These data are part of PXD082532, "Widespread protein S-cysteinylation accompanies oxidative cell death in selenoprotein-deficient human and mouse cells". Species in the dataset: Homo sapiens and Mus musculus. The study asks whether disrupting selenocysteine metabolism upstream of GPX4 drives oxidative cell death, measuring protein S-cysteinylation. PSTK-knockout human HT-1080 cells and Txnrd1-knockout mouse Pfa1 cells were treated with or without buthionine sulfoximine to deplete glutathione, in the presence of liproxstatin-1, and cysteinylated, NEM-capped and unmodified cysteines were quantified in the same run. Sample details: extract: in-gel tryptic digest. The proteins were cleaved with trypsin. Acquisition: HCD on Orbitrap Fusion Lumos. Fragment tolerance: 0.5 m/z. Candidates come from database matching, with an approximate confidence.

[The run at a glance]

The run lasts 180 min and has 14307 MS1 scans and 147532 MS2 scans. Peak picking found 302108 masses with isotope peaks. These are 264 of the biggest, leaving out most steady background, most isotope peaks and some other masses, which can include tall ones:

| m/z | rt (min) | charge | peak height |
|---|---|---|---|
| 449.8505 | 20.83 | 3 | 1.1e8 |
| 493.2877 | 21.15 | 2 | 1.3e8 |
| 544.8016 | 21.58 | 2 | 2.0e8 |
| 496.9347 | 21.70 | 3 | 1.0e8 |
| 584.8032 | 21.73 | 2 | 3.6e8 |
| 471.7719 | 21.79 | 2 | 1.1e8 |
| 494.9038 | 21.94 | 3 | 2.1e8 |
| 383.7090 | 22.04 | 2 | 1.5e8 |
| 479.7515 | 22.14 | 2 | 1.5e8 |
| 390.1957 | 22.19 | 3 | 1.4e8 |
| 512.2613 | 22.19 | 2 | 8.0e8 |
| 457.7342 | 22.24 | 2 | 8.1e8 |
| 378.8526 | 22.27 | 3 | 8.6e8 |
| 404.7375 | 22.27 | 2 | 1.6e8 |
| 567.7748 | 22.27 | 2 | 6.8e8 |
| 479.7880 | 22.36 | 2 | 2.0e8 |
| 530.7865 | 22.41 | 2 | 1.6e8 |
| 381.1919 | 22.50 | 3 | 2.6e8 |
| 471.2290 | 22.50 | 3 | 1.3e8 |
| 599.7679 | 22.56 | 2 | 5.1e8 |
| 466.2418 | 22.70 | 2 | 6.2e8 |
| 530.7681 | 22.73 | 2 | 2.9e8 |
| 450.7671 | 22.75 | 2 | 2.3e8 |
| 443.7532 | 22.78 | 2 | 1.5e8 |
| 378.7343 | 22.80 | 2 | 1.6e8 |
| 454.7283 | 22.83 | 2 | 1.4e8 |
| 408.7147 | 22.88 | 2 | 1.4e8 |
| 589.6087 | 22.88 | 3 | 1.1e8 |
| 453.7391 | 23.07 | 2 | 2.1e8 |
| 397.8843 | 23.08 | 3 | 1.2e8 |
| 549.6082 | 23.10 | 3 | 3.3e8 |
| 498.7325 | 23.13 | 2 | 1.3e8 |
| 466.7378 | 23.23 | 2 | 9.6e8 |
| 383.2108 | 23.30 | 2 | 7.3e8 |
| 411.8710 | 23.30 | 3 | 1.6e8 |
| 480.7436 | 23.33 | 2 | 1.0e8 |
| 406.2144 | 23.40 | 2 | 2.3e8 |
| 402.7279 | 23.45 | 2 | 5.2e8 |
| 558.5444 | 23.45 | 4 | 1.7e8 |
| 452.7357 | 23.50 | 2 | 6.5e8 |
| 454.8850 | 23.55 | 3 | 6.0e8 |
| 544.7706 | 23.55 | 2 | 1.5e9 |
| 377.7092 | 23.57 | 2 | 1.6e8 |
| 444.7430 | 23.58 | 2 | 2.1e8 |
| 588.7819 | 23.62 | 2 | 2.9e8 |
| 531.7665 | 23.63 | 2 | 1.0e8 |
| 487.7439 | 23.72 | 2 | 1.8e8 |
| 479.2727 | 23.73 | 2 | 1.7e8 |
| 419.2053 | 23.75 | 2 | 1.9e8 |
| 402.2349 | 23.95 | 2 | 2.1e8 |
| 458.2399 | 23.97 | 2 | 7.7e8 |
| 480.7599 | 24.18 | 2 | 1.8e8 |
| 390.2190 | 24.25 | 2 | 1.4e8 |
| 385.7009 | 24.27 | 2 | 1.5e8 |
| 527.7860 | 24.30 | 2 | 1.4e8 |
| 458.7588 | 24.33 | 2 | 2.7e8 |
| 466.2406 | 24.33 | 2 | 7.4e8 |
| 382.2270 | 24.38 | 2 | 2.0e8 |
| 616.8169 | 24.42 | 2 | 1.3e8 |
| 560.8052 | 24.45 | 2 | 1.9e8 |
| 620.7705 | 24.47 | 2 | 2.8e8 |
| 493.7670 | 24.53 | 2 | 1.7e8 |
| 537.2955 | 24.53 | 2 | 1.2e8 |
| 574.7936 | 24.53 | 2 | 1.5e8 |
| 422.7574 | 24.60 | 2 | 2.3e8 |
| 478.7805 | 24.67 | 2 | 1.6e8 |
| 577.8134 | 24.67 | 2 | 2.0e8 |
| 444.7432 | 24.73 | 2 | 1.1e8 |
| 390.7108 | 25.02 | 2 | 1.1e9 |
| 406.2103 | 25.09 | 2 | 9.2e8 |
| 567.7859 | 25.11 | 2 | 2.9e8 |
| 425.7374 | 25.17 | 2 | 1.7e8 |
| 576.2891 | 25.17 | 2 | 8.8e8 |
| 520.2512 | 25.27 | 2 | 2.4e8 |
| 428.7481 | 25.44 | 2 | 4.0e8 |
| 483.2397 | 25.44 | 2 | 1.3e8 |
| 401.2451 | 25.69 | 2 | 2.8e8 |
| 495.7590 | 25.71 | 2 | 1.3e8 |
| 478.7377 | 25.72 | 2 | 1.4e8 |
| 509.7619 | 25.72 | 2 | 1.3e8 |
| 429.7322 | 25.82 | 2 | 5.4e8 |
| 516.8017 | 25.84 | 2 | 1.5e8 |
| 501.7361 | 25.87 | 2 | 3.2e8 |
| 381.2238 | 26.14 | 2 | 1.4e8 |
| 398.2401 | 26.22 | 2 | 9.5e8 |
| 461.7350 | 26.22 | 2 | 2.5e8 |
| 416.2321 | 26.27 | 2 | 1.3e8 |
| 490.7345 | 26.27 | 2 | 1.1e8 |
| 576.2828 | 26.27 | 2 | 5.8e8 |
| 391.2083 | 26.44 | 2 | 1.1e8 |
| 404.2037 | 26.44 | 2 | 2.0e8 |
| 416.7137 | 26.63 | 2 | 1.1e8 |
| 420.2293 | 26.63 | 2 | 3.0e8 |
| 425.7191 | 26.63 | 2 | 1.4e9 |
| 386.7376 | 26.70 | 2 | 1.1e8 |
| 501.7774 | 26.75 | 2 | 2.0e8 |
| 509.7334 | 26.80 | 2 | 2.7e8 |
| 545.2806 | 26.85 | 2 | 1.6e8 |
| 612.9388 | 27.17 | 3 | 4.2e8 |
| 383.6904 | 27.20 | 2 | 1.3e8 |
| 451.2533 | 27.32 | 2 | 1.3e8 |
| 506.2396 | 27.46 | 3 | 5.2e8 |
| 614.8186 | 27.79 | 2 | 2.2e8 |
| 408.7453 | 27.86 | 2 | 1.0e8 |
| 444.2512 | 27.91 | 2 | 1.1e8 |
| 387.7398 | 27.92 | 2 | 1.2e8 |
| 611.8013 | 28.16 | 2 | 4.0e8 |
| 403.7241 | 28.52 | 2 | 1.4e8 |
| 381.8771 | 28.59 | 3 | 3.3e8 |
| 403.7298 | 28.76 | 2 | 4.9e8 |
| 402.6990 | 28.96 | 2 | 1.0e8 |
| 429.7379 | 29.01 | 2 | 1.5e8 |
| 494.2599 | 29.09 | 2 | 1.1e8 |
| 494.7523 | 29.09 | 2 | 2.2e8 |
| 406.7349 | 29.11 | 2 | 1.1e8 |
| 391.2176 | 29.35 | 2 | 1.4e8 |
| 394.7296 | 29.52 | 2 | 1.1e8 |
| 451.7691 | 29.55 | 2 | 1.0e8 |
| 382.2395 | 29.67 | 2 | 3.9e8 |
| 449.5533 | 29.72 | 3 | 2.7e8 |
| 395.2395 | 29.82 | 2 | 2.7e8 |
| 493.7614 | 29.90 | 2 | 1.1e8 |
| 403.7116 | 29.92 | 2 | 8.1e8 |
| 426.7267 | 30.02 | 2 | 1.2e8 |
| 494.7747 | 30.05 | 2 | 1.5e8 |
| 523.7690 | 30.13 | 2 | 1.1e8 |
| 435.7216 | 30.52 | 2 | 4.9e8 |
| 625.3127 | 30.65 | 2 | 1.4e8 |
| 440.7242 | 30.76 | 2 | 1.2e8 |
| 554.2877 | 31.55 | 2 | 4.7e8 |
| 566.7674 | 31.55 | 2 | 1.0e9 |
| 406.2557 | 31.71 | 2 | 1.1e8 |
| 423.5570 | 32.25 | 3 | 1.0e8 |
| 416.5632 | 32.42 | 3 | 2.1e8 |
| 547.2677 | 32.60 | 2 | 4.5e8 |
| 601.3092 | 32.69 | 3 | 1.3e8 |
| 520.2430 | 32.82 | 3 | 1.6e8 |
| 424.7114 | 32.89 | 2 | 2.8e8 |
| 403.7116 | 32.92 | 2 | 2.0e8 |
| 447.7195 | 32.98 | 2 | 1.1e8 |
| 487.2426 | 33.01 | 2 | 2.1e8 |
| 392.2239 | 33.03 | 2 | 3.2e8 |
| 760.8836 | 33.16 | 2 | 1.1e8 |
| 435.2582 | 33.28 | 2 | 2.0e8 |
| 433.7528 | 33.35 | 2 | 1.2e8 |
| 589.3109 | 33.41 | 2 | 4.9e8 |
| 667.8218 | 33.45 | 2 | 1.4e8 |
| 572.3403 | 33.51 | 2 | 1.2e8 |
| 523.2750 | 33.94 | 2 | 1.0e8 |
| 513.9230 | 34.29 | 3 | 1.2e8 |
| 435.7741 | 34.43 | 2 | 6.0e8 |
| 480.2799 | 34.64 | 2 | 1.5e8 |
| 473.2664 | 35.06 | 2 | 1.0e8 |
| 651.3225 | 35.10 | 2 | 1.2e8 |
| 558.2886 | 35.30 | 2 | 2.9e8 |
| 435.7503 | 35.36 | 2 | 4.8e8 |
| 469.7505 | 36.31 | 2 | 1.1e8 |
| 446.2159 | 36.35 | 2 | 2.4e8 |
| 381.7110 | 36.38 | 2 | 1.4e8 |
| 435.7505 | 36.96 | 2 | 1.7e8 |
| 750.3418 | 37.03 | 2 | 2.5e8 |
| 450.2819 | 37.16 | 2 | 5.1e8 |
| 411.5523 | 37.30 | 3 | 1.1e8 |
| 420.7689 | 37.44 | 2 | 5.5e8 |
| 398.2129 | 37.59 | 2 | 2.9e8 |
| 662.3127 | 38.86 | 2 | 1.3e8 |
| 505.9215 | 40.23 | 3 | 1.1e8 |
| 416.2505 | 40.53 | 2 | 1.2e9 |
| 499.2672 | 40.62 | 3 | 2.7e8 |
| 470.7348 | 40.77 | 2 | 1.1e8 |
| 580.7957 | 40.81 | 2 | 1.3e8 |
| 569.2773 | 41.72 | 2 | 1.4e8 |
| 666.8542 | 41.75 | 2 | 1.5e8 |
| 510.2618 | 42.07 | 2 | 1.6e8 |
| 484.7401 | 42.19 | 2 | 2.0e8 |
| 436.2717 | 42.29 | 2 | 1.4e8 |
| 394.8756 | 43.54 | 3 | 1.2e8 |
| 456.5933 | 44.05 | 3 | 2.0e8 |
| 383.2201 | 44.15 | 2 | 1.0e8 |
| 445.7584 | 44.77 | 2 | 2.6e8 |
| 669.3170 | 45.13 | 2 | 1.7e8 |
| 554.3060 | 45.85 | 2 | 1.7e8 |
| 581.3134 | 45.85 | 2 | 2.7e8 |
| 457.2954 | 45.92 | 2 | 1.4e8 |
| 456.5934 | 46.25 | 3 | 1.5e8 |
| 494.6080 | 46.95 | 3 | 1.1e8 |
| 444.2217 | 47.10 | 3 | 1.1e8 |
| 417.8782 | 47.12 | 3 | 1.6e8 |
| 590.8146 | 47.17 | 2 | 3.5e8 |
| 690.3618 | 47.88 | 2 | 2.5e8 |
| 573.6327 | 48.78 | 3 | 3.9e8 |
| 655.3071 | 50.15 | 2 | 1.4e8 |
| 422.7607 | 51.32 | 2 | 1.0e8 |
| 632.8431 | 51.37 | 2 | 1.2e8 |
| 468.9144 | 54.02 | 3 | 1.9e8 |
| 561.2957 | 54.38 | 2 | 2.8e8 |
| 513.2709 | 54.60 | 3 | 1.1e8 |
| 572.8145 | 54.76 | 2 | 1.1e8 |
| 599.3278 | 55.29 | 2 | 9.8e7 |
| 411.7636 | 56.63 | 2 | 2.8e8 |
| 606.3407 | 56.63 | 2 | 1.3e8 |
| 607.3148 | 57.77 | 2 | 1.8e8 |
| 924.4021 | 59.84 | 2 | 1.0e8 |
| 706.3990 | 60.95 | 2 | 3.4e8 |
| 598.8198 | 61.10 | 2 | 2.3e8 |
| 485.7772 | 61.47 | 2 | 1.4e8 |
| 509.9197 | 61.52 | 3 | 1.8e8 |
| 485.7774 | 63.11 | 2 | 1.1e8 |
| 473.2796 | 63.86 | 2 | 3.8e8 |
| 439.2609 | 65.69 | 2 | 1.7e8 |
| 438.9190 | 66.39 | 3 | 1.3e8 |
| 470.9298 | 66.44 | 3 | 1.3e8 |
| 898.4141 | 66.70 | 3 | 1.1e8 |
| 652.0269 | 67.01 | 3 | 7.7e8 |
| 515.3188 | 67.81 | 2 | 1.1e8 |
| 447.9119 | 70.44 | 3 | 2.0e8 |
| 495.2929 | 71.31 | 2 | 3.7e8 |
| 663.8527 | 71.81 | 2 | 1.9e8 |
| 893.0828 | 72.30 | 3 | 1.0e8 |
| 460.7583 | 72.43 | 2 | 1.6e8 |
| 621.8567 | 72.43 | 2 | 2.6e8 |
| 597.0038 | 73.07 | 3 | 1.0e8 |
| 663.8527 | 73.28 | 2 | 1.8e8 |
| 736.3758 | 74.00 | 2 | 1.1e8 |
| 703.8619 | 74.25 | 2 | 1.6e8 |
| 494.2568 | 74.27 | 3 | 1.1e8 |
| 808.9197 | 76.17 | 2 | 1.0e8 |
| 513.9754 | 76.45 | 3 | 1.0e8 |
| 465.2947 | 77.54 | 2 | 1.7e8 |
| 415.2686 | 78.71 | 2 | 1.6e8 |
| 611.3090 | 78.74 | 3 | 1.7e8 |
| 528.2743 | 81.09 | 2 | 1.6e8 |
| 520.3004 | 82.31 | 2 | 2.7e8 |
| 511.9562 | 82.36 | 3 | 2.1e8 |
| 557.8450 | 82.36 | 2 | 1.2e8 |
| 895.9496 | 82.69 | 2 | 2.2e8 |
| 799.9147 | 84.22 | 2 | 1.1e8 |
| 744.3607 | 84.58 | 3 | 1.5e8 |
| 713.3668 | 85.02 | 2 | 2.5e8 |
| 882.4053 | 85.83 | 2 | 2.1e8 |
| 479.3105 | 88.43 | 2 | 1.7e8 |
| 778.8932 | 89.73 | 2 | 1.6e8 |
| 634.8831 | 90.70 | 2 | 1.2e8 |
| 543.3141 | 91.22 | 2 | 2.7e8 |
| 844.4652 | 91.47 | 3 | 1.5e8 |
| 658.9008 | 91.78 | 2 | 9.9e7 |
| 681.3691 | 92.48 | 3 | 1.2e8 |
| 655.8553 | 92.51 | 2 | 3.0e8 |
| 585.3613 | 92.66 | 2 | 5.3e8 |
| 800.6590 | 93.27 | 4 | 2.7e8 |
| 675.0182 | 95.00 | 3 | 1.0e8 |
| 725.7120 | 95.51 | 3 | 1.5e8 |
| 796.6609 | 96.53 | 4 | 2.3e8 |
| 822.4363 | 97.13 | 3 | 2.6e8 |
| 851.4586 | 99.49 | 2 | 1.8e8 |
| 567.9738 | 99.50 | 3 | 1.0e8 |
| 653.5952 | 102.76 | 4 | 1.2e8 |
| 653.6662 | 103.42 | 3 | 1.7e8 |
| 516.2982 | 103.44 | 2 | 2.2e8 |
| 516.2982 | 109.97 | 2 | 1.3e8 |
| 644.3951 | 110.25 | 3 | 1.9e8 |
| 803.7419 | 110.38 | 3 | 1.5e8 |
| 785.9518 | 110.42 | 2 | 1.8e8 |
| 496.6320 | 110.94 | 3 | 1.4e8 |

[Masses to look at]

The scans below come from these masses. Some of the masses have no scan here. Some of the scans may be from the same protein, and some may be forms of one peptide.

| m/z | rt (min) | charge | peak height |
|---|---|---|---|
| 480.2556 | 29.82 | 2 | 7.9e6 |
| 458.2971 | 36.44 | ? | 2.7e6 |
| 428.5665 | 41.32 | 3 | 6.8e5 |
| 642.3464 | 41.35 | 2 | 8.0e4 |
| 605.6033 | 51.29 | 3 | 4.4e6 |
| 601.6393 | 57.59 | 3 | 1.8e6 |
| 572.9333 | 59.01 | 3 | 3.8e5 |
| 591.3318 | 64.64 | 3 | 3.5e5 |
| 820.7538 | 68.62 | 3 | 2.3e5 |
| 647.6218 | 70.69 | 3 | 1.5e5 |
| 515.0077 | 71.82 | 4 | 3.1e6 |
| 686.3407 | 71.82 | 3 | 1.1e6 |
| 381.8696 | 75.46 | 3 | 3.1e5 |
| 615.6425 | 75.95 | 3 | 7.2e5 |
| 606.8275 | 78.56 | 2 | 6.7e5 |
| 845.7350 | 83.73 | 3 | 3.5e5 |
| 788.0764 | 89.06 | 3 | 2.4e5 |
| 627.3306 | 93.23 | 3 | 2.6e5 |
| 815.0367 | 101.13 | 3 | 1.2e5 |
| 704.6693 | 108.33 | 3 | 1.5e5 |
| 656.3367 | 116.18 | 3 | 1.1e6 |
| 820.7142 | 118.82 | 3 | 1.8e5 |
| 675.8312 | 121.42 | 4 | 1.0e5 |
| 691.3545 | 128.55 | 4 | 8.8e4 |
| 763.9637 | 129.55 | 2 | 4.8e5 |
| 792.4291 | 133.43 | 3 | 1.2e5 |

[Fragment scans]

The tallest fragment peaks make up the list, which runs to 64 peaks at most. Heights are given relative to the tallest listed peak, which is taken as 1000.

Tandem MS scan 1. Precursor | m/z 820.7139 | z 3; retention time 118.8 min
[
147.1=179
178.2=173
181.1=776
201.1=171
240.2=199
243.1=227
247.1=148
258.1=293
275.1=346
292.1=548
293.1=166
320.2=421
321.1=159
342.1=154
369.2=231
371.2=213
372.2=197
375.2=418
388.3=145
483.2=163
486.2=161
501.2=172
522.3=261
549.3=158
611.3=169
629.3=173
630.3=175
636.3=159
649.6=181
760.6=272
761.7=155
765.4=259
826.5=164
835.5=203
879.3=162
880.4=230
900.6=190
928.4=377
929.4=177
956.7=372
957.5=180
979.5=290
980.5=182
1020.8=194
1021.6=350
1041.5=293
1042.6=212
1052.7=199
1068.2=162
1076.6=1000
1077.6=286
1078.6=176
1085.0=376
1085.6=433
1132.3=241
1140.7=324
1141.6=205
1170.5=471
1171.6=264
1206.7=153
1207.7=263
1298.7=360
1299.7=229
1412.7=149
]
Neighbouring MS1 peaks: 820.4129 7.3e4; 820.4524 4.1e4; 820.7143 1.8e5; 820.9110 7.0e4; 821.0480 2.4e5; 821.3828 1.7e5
Suggested sequence: YQQELEEEIKELYENFC(nem)K
Estimated confidence: near certain
What each peak is:
  147.1 y1
  275.1 b2-NH3 or b4^2
  292.1 b2
  375.2 y2
  522.3 y3
  549.3 b4
  636.3 y4
  765.4 y5
  826.5 y12-H2O^2
  835.5 y12^2
  928.4 y6
  929.4 y6 iso1
  956.7 y14^2
  1041.5 y7
  1042.6 y7 iso1
  1085.0 y16^2
  1170.5 y8
  1171.6 y8 iso1
  1298.7 y9
  1299.7 y9 iso1

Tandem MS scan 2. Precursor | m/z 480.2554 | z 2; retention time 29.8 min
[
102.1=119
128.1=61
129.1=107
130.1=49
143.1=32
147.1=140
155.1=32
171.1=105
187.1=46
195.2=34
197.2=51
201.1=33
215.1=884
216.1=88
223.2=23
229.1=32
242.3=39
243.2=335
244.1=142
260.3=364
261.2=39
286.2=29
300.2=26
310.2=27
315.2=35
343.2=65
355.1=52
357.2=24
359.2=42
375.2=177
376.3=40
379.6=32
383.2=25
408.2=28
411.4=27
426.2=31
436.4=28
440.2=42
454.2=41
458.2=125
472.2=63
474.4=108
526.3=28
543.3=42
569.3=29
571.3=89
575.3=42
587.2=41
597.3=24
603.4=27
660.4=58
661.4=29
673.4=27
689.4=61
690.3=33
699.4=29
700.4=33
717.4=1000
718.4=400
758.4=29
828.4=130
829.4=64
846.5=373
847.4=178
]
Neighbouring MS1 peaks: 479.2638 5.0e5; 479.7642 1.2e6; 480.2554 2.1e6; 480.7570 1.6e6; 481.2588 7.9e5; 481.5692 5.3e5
Suggested sequence: LEGGEVDLK
Estimated confidence: near certain
What each peak is:
  129.1 y1-H2O
  147.1 y1
  215.1 a2
  242.3 y2-H2O
  243.2 b2
  260.3 y2
  300.2 b3
  375.2 y3
  376.3 y3 iso1
  458.2 a5
  474.4 y4
  603.4 y5
  660.4 y6
  661.4 y6 iso1
  699.4 y7-H2O
  717.4 y7
  718.4 y7 iso1
  828.4 y8-H2O
  846.5 y8
  847.4 y8 iso1

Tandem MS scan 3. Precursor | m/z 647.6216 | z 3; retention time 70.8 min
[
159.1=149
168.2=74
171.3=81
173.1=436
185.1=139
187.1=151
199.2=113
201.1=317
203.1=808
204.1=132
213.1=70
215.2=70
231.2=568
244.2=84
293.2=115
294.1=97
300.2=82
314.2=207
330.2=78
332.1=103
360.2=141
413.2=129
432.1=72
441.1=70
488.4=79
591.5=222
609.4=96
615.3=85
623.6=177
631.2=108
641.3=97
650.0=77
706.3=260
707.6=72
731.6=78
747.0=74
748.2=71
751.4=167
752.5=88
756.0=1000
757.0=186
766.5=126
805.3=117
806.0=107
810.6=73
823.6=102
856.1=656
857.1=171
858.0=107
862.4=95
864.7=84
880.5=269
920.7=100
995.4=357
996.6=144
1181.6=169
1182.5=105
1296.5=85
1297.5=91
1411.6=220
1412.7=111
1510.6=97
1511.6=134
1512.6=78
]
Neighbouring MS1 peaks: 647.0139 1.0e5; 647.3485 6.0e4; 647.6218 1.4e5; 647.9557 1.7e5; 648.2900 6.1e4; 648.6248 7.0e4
Suggested sequence: TETVVDDWDEEFDRGK
Estimated confidence: near certain
What each peak is:
  159.1 imm W
  187.1 y2-NH3
  203.1 a2
  213.1 b2-H2O
  231.2 b2
  314.2 b3-H2O
  332.1 b3
  360.2 y3
  413.2 b4-H2O
  591.5 y9^2
  706.3 y11^2
  747.0 y12-H2O^2
  751.4 y6
  752.5 y6 iso1
  756.0 y12^2
  805.3 y13^2
  856.1 y14^2
  862.4 y7-H2O
  880.5 y7
  920.7 y15^2
  995.4 y8
  996.6 y8 iso1
  1181.6 y9
  1182.5 y9 iso1
  1296.5 y10
  1411.6 y11
  1412.7 y11 iso1
  1510.6 y12

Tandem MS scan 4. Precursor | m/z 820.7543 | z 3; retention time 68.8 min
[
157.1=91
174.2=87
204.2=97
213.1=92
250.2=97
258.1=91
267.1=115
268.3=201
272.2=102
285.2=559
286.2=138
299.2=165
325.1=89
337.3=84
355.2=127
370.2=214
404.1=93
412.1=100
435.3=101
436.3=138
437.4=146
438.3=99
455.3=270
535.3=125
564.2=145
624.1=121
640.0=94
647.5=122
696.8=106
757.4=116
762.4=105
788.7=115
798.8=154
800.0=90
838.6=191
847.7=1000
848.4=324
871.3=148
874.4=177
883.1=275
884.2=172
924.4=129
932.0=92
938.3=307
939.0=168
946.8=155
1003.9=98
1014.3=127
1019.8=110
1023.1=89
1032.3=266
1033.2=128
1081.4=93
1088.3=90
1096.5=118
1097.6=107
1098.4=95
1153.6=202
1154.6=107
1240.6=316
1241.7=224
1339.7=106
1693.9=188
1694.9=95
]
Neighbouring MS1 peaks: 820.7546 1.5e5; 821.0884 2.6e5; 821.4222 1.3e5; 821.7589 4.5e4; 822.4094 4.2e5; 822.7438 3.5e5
Suggested sequence: (ac)-GGQIGLQAPGLSVSGPQGHLESGSGK
Estimated confidence: likely
What each peak is:
  157.1 b2
  204.2 y2
  267.1 b3-H2O
  285.2 b3
  370.2 a4
  435.3 y5
  436.3 y9^2
  437.4 b5-H2O
  455.3 b5
  564.2 y6
  798.8 y17^2
  838.6 y18-H2O^2
  847.7 y18^2
  871.3 y9
  883.1 y19^2
  938.3 y20-H2O^2
  946.8 y20^2
  1003.9 y21^2
  1023.1 y22-H2O^2
  1032.3 y22^2
  1096.5 y11
  1153.6 y12
  1154.6 y12 iso1
  1240.6 y13
  1241.7 y13 iso1
  1339.7 y14
  1693.9 y18
  1694.9 y18 iso1

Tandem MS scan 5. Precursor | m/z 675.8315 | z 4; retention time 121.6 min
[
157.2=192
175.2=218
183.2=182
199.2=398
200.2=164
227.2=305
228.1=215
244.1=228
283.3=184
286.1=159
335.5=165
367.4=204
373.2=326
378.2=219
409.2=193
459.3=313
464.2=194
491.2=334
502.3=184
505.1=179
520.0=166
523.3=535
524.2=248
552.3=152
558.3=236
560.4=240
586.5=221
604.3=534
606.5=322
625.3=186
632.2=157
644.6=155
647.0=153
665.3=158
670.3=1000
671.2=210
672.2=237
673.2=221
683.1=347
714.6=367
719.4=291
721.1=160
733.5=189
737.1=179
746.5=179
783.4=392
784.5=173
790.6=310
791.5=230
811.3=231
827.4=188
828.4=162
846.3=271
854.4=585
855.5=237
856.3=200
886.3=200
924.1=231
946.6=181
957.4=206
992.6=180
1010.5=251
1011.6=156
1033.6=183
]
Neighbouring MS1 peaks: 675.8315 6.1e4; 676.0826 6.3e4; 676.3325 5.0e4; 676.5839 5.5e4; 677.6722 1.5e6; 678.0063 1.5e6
Suggested sequence: ILTEFLQFYEDQYGVALFNSM(ox)R
Estimated confidence: very likely
What each peak is:
  175.2 y1
  199.2 a2
  227.2 b2
  409.2 y3
  523.3 y4
  524.2 y4 iso1
  604.3 b5
  670.3 y5
  671.2 y5 iso1
  783.4 y6
  784.5 y6 iso1
  854.4 y7
  855.5 y7 iso1
  924.1 b15^2
  992.6 y16^2 or b8
  1010.5 y9
  1011.6 y9 iso1

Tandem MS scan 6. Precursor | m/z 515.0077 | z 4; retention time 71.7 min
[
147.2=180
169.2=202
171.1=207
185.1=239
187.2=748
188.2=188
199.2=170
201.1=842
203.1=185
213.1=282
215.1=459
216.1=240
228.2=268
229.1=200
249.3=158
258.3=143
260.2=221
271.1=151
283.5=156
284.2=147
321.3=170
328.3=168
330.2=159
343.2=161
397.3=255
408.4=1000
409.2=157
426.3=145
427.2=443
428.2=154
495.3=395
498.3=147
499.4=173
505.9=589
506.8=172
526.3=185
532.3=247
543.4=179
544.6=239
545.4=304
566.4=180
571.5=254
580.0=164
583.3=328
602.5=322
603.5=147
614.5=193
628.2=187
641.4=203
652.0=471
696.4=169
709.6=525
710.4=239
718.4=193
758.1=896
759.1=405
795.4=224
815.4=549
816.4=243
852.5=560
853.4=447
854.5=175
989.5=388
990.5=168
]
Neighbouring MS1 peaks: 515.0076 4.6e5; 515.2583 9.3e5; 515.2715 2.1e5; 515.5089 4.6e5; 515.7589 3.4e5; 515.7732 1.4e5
Suggested sequence: VDINTPDVDVHGPDWHLK
Estimated confidence: near certain
What each peak is:
  147.2 y1
  187.2 a2
  199.2 y3^2
  215.1 b2
  260.2 y2
  328.3 b3
  397.3 y3
  495.3 y8^2
  505.9 y13^3
  543.4 b5
  566.4 y4-NH3
  583.3 y4
  602.5 y10^2
  652.0 y11^2
  709.6 y12^2
  758.1 y13^2
  795.4 y6
  852.5 y7
  989.5 y8
  990.5 y8 iso1

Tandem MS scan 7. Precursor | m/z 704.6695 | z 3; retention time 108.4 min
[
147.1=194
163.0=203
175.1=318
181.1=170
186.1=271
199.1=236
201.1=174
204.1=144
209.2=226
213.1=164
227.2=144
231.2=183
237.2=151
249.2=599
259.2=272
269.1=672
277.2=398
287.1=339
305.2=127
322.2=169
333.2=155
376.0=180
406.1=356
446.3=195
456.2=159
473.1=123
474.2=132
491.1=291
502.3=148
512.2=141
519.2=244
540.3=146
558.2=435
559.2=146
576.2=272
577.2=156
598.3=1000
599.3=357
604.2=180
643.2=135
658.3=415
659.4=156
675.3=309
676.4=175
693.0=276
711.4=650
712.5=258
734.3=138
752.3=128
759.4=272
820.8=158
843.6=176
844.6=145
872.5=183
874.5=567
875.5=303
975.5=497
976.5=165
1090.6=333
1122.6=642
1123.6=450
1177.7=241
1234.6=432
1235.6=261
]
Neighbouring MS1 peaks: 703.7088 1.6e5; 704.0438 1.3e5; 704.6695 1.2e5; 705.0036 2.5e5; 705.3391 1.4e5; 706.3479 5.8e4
Suggested sequence: (ac)-SFESTVGQGSDTYIYIFR
Estimated confidence: very likely
What each peak is:
  175.1 y1
  249.2 a2
  259.2 b2-H2O
  277.2 b2
  305.2 y2-NH3
  322.2 y2
  406.1 b3
  576.2 b5-H2O
  598.3 y4
  599.3 y4 iso1
  711.4 y5
  712.5 y5 iso1
  874.5 y6
  875.5 y6 iso1
  975.5 y7
  976.5 y7 iso1
  1090.6 y8
  1177.7 y9
  1234.6 y10
  1235.6 y10 iso1

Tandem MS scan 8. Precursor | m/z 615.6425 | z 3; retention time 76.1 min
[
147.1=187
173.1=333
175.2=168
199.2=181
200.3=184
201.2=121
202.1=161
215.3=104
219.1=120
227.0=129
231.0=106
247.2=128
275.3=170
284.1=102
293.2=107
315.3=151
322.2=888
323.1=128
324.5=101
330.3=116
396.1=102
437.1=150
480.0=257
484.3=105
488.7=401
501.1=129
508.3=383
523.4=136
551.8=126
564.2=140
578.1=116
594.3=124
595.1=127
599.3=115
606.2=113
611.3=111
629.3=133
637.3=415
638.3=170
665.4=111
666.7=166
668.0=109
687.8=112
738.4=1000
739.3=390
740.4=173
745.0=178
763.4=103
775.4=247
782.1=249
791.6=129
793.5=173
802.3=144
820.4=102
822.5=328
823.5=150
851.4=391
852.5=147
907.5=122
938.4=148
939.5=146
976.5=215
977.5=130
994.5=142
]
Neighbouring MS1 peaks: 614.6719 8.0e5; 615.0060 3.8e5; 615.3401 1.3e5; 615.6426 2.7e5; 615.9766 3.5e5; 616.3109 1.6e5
Suggested sequence: (ac)-LHLGTTQNSLTEADFR
Estimated confidence: likely
What each peak is:
  147.1 b2^2
  175.2 y1
  219.1 y3^2
  293.2 b2
  322.2 y2
  437.1 y3
  488.7 b9-H2O^2
  508.3 y4
  564.2 y15^3 or b5
  637.3 y5
  638.3 y5 iso1
  665.4 b6
  738.4 y6
  739.3 y6 iso1
  775.4 b7-H2O
  793.5 b7
  851.4 y7
  852.5 y7 iso1
  907.5 b8
  938.4 y8
  976.5 b9-H2O
  977.5 b9-H2O iso1
  994.5 b9

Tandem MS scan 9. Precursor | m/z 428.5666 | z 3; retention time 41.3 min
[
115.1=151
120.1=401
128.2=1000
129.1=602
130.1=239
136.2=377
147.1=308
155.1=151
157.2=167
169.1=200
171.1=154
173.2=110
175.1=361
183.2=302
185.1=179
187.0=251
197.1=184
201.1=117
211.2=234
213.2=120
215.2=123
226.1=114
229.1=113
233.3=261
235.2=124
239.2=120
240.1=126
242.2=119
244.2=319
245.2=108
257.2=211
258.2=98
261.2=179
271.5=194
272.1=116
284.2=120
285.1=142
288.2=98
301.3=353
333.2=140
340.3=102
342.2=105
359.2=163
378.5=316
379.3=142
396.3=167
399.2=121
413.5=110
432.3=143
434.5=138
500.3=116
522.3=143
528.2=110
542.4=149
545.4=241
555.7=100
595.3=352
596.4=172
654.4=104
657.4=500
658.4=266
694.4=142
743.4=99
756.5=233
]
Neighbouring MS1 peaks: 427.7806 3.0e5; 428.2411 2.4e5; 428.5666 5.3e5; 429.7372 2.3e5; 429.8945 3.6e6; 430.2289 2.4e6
Suggested sequence: (ac)-LEGGEVDLKGPK
Estimated confidence: very likely
What each peak is:
  128.2 a1
  147.1 y1
  226.1 y2-H2O
  244.2 y2
  257.2 a2
  284.2 y3-NH3
  285.1 b2
  301.3 y3
  342.2 b3
  378.5 y7^2
  399.2 b4
  500.3 y10^2
  528.2 b5
  542.4 y5
  657.4 y6
  658.4 y6 iso1
  756.5 y7

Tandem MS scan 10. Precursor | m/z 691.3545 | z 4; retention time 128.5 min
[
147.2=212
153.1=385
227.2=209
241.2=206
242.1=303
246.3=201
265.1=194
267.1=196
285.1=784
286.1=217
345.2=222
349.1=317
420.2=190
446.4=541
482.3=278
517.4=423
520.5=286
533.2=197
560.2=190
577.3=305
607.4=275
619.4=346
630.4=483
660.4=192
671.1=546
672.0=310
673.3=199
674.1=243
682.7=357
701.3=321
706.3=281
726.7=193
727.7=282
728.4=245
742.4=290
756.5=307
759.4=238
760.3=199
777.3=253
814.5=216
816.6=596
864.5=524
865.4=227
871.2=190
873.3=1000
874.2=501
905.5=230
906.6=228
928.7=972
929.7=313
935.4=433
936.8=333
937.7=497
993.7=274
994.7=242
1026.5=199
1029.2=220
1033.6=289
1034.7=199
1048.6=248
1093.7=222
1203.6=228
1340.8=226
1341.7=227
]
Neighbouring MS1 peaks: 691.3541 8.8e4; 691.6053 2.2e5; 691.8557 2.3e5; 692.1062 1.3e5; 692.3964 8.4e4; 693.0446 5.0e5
Suggested sequence: (ac)-AGNYEEALQLYQHAVQYFLHVVK
Estimated confidence: toss-up
What each peak is:
  147.2 y1
  153.1 b2-H2O
  246.3 y2
  267.1 b3-H2O
  285.1 b3
  345.2 y3
  420.2 a4
  482.3 y4
  517.4 y8^2
  560.2 b5-NH3
  577.3 b5
  671.1 y11^2
  706.3 b6
  742.4 y6
  759.4 b7-H2O
  777.3 b7
  816.6 y13^2
  873.3 y14^2
  905.5 y7
  936.8 y15^2
  993.7 y16^2
  1029.2 y17^2
  1033.6 y8
  1034.7 y8 iso1
  1093.7 y18^2
  1203.6 y10
  1340.8 y11
  1341.7 y11 iso1

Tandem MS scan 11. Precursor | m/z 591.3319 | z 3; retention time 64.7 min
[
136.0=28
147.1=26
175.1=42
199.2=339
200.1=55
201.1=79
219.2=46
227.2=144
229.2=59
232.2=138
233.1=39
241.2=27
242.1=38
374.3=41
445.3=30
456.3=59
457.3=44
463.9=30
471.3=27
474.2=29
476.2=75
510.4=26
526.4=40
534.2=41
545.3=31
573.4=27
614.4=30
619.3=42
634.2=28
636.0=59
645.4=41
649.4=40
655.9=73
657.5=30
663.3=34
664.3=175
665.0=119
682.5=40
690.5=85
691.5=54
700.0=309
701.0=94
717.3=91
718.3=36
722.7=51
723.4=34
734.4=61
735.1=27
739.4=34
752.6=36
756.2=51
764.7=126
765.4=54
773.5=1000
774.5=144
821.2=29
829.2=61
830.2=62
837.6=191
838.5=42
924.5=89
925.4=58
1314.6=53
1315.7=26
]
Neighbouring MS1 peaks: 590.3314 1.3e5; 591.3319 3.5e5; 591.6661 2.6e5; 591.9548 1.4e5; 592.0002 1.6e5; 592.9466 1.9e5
Suggested sequence: unassigned

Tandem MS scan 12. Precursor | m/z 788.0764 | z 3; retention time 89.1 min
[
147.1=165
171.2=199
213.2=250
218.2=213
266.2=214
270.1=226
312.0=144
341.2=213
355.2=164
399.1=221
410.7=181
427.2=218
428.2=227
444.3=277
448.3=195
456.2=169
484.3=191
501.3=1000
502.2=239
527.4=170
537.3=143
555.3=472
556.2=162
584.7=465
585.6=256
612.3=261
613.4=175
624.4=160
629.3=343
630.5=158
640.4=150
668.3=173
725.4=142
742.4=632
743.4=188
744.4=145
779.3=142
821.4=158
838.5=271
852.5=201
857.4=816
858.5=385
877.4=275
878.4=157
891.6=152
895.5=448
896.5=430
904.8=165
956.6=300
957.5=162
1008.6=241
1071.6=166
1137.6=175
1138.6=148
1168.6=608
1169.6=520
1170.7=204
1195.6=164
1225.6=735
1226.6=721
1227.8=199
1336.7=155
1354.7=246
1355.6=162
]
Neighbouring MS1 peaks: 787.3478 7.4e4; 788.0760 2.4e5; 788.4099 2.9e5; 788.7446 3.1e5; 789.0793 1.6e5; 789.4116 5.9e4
Suggested sequence: (ac)-IKGDVPSVGLEGPDVDLQGPEAK
Estimated confidence: very likely
What each peak is:
  147.1 y1
  171.2 b3^2
  218.2 y2
  266.2 b2-H2O
  341.2 b3
  427.2 y4-NH3
  444.3 y4
  448.3 b9^2
  456.2 b4
  484.3 y5-NH3
  501.3 y5
  502.2 y5 iso1
  527.4 a5
  537.3 b5-H2O
  555.3 b5
  556.2 b5 iso1
  584.7 y11^2
  624.4 a6
  629.3 y6
  725.4 y7-NH3 or y14-H2O^2
  742.4 y7
  743.4 y7 iso1
  821.4 b8-NH3
  838.5 b8
  857.4 y8
  858.5 y8 iso1
  877.4 b9-H2O
  895.5 b9
  904.8 y18^2
  956.6 y9
  957.5 y9 iso1
  1008.6 b10
  1071.6 y10
  1137.6 b11
  1138.6 b11 iso1
  1168.6 y11
  1169.6 y11 iso1
  1225.6 y12
  1336.7 y13-H2O
  1354.7 y13
  1355.6 y13 iso1

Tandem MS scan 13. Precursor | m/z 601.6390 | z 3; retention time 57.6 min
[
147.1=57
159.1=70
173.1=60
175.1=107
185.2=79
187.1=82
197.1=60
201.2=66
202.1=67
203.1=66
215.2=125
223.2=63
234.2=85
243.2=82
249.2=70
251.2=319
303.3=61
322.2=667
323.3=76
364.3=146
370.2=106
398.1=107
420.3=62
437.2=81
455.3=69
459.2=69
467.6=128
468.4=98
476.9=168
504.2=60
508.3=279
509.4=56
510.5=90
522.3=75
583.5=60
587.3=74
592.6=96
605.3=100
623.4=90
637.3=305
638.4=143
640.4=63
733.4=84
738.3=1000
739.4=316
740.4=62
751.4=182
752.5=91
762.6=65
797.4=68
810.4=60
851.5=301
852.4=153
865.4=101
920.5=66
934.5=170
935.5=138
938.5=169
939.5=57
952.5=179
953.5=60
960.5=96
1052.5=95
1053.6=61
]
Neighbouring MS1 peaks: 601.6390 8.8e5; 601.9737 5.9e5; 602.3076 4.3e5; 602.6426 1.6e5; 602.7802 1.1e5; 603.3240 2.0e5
Suggested sequence: LHLGTTQNSLTEADFR
Estimated confidence: near certain
What each peak is:
  175.1 y1
  223.2 a2
  251.2 b2
  322.2 y2
  364.3 b3
  420.3 y3-NH3
  437.2 y3
  476.9 b9^2
  504.2 b5-H2O
  508.3 y4
  509.4 y4 iso1
  522.3 b5
  605.3 b6-H2O
  623.4 b6
  637.3 y5
  638.4 y5 iso1
  733.4 b7-H2O
  738.3 y6
  739.4 y6 iso1
  751.4 b7
  752.5 b7 iso1
  851.5 y7
  852.4 y7 iso1
  865.4 b8
  920.5 y8-H2O
  934.5 b9-H2O
  938.5 y8
  939.5 y8 iso1
  952.5 b9
  953.5 b9 iso1
  1052.5 y9
  1053.6 y9 iso1

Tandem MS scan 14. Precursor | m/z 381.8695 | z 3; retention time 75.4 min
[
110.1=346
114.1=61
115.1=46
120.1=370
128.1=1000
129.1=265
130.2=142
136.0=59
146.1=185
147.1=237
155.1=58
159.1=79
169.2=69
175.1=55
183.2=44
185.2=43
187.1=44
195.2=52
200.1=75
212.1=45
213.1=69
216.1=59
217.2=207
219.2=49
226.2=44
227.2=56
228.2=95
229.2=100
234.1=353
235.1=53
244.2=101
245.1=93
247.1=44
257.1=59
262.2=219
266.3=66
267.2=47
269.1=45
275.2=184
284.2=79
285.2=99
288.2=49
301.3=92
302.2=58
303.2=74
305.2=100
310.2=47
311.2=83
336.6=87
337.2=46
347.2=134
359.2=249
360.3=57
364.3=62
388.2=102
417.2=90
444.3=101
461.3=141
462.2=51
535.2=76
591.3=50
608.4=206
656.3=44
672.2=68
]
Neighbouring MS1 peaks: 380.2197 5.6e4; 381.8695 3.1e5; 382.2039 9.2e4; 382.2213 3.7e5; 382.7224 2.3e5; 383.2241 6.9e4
Suggested sequence: (+26)-FAGGLHFSGPK
Estimated confidence: very likely
What each peak is:
  110.1 imm H
  120.1 imm F
  146.1 a1
  147.1 y1
  217.2 a2
  226.2 y2-H2O
  244.2 y2
  301.3 y3
  305.2 b6^2
  336.6 y6^2
  359.2 b4
  360.3 b4 iso1
  388.2 y4
  535.2 y5
  591.3 b6-H2O

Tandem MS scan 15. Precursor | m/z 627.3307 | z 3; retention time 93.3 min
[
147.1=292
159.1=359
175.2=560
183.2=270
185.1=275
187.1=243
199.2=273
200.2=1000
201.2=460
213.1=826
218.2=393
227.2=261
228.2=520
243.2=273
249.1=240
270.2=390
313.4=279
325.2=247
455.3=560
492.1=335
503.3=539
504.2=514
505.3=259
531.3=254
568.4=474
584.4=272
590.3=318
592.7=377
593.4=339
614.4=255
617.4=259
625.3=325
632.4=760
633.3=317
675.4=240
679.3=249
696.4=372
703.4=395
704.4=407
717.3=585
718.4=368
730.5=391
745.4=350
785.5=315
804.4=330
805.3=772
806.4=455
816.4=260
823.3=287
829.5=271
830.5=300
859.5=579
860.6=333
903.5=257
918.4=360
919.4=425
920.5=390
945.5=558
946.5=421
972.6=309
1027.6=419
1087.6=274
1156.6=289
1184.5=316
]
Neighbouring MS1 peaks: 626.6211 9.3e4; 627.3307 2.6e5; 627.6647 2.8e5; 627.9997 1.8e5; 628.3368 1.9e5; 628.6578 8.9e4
Suggested sequence: (ac)-VQANLGAPDINIEGLDAK
Estimated confidence: very likely
What each peak is:
  147.1 y1
  200.2 y2-H2O
  218.2 y2
  270.2 b2
  313.4 b6^2 or a3
  455.3 b4
  503.3 y5
  568.4 b5 or b11^2
  592.7 y11^2
  614.4 y6-H2O
  625.3 b6 or b12^2
  632.4 y6
  633.3 y6 iso1
  679.3 b7-NH3
  696.4 b7
  745.4 y7
  859.5 y8
  860.6 y8 iso1
  972.6 y9
  1087.6 y10
  1184.5 y11

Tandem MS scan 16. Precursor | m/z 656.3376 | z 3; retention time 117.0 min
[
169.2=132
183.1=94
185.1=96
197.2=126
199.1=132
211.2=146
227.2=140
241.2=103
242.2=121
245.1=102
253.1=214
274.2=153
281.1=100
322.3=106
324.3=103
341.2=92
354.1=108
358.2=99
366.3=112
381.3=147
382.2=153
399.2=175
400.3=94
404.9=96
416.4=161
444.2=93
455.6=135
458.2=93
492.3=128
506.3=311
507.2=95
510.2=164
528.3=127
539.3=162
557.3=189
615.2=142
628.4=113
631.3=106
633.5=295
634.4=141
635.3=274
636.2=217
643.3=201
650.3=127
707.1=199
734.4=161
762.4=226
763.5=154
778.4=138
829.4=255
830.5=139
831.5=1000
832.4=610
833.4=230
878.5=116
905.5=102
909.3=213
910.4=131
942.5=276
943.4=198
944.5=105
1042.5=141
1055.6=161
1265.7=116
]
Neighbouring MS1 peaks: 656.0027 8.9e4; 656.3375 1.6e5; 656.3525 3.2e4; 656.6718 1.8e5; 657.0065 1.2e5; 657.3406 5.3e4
Suggested sequence: C(nem)PTQFPLILWHPYAR
Estimated confidence: near certain
What each peak is:
  322.3 y5^2
  399.2 a3
  506.3 y4
  507.2 y4 iso1
  528.3 y8^2
  633.5 y10^2
  643.3 y5
  707.1 y11^2
  829.4 y6
  830.5 y6 iso1
  942.5 y7
  943.4 y7 iso1
  1055.6 y8
  1265.7 y10

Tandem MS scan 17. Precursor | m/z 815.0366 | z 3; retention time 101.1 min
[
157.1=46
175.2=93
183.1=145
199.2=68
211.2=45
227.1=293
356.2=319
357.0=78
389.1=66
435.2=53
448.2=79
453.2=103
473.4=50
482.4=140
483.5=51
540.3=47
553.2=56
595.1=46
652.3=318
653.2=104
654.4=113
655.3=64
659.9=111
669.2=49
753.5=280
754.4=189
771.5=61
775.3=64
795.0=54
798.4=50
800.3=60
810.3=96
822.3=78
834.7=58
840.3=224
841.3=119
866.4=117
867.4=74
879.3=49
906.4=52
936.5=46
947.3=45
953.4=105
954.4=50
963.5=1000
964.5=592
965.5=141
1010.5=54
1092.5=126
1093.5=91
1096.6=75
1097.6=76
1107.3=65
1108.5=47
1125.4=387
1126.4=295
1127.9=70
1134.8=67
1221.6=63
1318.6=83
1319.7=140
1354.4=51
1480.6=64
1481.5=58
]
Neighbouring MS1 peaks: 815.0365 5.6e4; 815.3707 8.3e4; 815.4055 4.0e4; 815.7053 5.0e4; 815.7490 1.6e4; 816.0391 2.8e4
Suggested sequence: (ac)-ESGHSNWLGDPEEPLTGFSWR
Estimated confidence: toss-up
What each peak is:
  157.1 y1-H2O
  175.2 y1
  227.1 b4^2
  435.2 b4-H2O
  448.2 y3
  453.2 b4
  482.4 y8^2
  540.3 b5
  652.3 y5
  653.2 y5 iso1
  654.4 b6
  655.3 b6 iso1
  659.9 y11^2
  753.5 y6
  822.3 b7-H2O
  840.3 b7
  841.3 b7 iso1
  866.4 y7
  867.4 y7 iso1
  953.4 b8
  954.4 b8 iso1
  963.5 y8
  964.5 y8 iso1
  1010.5 b9
  1092.5 y9
  1093.5 y9 iso1
  1125.4 b10
  1126.4 b10 iso1
  1221.6 y10
  1318.6 y11
  1480.6 b13
  1481.5 b13 iso1

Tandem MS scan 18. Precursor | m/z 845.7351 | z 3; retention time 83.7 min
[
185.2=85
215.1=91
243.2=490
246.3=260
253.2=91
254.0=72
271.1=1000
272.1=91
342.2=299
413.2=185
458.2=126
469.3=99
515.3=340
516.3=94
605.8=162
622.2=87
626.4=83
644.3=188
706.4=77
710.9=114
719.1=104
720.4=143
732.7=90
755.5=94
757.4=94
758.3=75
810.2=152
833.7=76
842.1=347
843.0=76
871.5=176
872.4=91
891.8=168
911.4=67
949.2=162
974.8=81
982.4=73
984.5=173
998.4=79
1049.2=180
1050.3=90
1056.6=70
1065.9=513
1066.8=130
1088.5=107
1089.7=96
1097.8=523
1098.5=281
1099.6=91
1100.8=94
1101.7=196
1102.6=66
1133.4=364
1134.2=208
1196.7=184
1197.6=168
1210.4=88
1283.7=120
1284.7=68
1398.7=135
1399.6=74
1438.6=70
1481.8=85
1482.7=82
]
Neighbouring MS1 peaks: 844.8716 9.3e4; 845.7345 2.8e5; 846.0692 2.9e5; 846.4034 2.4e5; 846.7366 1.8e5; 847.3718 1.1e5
Suggested sequence: (ac)-VEAPSLDVHM(ox)DSPDINIEGPDVK
Estimated confidence: likely
What each peak is:
  243.2 a2
  246.3 y2
  253.2 b2-H2O
  271.1 b2
  342.2 b3
  458.2 y4
  515.3 y5
  516.3 y5 iso1
  644.3 y6
  719.1 b13^2
  757.4 y7
  842.1 y15^2
  871.5 y8
  872.4 y8 iso1
  891.8 y16^2
  949.2 y17^2
  984.5 y9
  1049.2 y19^2
  1097.8 y20^2
  1099.6 y10
  1133.4 y21^2
  1196.7 y11
  1283.7 y12
  1284.7 y12 iso1
  1398.7 y13
  1399.6 y13 iso1

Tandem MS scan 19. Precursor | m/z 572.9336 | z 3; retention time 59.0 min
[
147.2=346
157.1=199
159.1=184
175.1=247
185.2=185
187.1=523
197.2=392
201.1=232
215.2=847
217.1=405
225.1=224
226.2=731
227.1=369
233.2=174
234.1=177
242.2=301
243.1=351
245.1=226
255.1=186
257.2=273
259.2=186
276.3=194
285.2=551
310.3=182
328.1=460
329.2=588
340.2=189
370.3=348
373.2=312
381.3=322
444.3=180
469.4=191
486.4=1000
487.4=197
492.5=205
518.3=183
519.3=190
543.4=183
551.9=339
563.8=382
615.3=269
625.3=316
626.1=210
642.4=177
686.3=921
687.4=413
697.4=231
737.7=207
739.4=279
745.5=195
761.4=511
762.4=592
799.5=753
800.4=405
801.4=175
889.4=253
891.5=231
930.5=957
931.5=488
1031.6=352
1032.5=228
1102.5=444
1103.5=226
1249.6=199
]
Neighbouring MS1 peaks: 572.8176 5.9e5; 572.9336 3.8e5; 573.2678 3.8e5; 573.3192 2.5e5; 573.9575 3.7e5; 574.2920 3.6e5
Suggested sequence: (ac)-LSPQFPNEEDSFHK
Estimated confidence: likely
What each peak is:
  147.2 y1
  215.2 a2
  225.1 b2-H2O
  243.1 b2
  340.2 b3
  469.4 b8-H2O^2
  492.5 y12^3
  518.3 y4
  551.9 y9^2
  615.3 b5
  625.3 y10^2
  737.7 y12^2
  762.4 y6
  891.5 y7
  1102.5 y9
  1103.5 y9 iso1
  1249.6 y10

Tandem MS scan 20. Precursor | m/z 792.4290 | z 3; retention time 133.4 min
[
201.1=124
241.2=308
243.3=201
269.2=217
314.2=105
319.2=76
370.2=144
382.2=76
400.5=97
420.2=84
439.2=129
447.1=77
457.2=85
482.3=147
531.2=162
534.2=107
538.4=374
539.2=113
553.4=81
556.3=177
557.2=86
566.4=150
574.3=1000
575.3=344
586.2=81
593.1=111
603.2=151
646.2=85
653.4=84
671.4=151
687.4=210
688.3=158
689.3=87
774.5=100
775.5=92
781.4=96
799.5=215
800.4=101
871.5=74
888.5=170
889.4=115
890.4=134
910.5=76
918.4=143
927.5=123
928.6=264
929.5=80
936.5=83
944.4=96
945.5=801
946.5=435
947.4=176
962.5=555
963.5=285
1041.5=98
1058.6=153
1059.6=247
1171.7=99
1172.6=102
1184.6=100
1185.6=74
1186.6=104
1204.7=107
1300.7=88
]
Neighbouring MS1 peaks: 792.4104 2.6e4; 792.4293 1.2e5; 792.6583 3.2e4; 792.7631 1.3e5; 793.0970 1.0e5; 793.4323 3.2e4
Suggested sequence: (ac)-ILTSVDQYLELIGNSLPGTTAK
Estimated confidence: very likely
What each peak is:
  201.1 y2-NH3
  241.2 a2
  269.2 b2
  319.2 y3
  370.2 b3
  420.2 y4
  439.2 b4-H2O
  457.2 b4
  538.4 b5-H2O or b9^2
  556.3 b5
  557.2 b5 iso1
  574.3 y6
  575.3 y6 iso1
  653.4 b6-H2O
  671.4 b6
  687.4 y7
  774.5 y8
  781.4 b7-H2O
  799.5 b7
  800.4 b7 iso1
  871.5 y9-NH3
  888.5 y9
  889.4 y9 iso1
  910.5 y17^2
  927.5 y10-H2O
  944.4 b8-H2O
  945.5 y10
  946.5 y10 iso1
  962.5 b8
  963.5 b8 iso1
  1041.5 y11-NH3
  1058.6 y11
  1171.7 y12
  1186.6 b10-H2O
  1204.7 b10
  1300.7 y13

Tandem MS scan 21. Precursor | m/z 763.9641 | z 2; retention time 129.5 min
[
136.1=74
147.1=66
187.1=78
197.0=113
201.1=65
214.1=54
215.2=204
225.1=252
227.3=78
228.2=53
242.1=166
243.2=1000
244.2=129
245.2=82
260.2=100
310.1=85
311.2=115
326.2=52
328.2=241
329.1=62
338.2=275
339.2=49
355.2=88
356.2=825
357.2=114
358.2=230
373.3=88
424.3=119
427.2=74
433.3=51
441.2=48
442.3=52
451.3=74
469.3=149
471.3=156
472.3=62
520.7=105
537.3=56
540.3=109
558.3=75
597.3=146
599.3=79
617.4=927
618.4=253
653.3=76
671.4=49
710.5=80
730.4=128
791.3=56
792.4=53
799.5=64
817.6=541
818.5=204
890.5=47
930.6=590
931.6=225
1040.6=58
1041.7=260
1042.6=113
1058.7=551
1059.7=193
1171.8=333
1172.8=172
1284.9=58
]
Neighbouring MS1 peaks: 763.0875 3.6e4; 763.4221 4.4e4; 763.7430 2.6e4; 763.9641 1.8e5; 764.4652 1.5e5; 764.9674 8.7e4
Suggested sequence: (ac)-EALLQISIPFLLK
Estimated confidence: likely
What each peak is:
  147.1 y1
  215.2 a2
  225.1 b2-H2O
  242.1 y2-H2O
  243.2 b2
  260.2 y2
  328.2 a3
  338.2 b3-H2O
  355.2 y3-H2O
  356.2 b3
  357.2 b3 iso1
  373.3 y3
  441.2 a4
  451.3 b4-H2O
  469.3 b4
  597.3 b5
  599.3 y5-H2O
  617.4 y5
  618.4 y5 iso1
  710.5 b6
  730.4 y6
  799.5 y7-H2O
  817.6 y7
  818.5 y7 iso1
  930.6 y8
  931.6 y8 iso1
  1040.6 y9-H2O
  1041.7 y9-NH3
  1042.6 y9-NH3 iso1
  1058.7 y9
  1059.7 y9 iso1
  1171.8 y10
  1172.8 y10 iso1
  1284.9 y11

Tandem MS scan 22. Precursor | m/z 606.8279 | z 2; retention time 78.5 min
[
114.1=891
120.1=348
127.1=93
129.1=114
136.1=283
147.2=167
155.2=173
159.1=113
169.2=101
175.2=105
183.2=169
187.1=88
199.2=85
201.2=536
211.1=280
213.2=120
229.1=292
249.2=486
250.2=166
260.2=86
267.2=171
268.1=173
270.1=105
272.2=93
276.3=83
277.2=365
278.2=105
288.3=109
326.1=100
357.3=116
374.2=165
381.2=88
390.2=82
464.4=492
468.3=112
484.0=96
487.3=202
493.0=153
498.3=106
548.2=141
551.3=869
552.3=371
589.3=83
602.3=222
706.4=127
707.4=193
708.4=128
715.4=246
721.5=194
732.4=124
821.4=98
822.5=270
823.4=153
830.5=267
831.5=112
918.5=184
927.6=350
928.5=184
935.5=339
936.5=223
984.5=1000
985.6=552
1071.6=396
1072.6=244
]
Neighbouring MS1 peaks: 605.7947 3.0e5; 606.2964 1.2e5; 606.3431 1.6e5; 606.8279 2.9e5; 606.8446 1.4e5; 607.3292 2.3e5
Suggested sequence: (ac)-VSGPDLDLNLK
Estimated confidence: likely
What each peak is:
  114.1 a1
  129.1 y1-H2O
  147.2 y1
  201.2 a2
  211.1 b2-H2O
  229.1 b2
  260.2 y2
  268.1 b3-H2O
  357.3 y3-NH3
  374.2 y3
  464.4 y8^2
  487.3 y4
  493.0 y9^2
  498.3 b5
  602.3 y5
  715.4 y6
  821.4 b8-H2O
  830.5 y7
  831.5 y7 iso1
  927.6 y8
  928.5 y8 iso1
  935.5 b9-H2O
  936.5 b9-H2O iso1
  984.5 y9
  985.6 y9 iso1
  1071.6 y10
  1072.6 y10 iso1

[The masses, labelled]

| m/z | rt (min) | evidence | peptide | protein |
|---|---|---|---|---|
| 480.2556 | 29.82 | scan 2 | LEGGEVDLK | AHNAK |
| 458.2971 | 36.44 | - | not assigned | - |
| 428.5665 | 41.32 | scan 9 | (ac)-LEGGEVDLKGPK | AHNAK |
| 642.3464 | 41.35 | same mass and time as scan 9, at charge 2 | (ac)-LEGGEVDLKGPK | AHNAK |
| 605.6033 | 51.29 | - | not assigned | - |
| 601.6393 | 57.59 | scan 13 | LHLGTTQNSLTEADFR | VPS4B |
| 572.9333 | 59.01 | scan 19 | (ac)-LSPQFPNEEDSFHK (uncertain) | EIF2B2, if the peptide is right |
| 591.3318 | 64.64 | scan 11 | not assigned | - |
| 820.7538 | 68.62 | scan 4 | (ac)-GGQIGLQAPGLSVSGPQGHLESGSGK (uncertain) | AHNAK, if the peptide is right |
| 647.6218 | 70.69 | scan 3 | TETVVDDWDEEFDRGK | USP36 |
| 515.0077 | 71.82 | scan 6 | VDINTPDVDVHGPDWHLK | AHNAK |
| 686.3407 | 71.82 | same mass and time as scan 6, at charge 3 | VDINTPDVDVHGPDWHLK | AHNAK |
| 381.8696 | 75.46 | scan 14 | (+26)-FAGGLHFSGPK | AHNAK |
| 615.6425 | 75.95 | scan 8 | (ac)-LHLGTTQNSLTEADFR (uncertain) | VPS4B, if the peptide is right |
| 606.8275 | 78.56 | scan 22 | (ac)-VSGPDLDLNLK (uncertain) | AHNAK, if the peptide is right |
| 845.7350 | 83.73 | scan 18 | (ac)-VEAPSLDVHM(ox)DSPDINIEGPDVK (uncertain) | AHNAK, if the peptide is right |
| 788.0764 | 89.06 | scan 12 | (ac)-IKGDVPSVGLEGPDVDLQGPEAK | AHNAK |
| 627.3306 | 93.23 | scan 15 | (ac)-VQANLGAPDINIEGLDAK | AHNAK |
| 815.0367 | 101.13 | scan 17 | (ac)-ESGHSNWLGDPEEPLTGFSWR (uncertain) | ATL3, if the peptide is right |
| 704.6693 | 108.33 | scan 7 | (ac)-SFESTVGQGSDTYIYIFR | M6PR |
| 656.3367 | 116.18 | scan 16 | C(nem)PTQFPLILWHPYAR | NIBAN2 |
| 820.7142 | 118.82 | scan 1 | YQQELEEEIKELYENFC(nem)K | ATL3 |
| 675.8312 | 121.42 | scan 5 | ILTEFLQFYEDQYGVALFNSM(ox)R | NIBAN2 |
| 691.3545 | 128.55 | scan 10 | (ac)-AGNYEEALQLYQHAVQYFLHVVK (only a guess) | VPS4B, if the peptide is right |
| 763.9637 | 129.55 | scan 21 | (ac)-EALLQISIPFLLK (uncertain) | NIBAN2, if the peptide is right |
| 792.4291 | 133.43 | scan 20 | (ac)-ILTSVDQYLELIGNSLPGTTAK | NIBAN2 |

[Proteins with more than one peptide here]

- Scans 2, 6, 9, 12, 14 and 15: 6 peptides of Neuroblast differentiation-associated protein AHNAK (AHNAK, Q09666, Homo sapiens). These scans cover residues 4762-4779, 4937-4948, 5164-5181, 5208-5230 and 5613-5623 of its 5890 residues. Scans 4, 18 and 22 may belong here too.
- Scans 5, 16 and 20: 3 peptides of Protein Niban 2 (NIBAN2, Q96TA1, Homo sapiens). These scans cover residues 24-45, 124-145 and 154-168 of its 746 residues. Scan 21 may belong here too.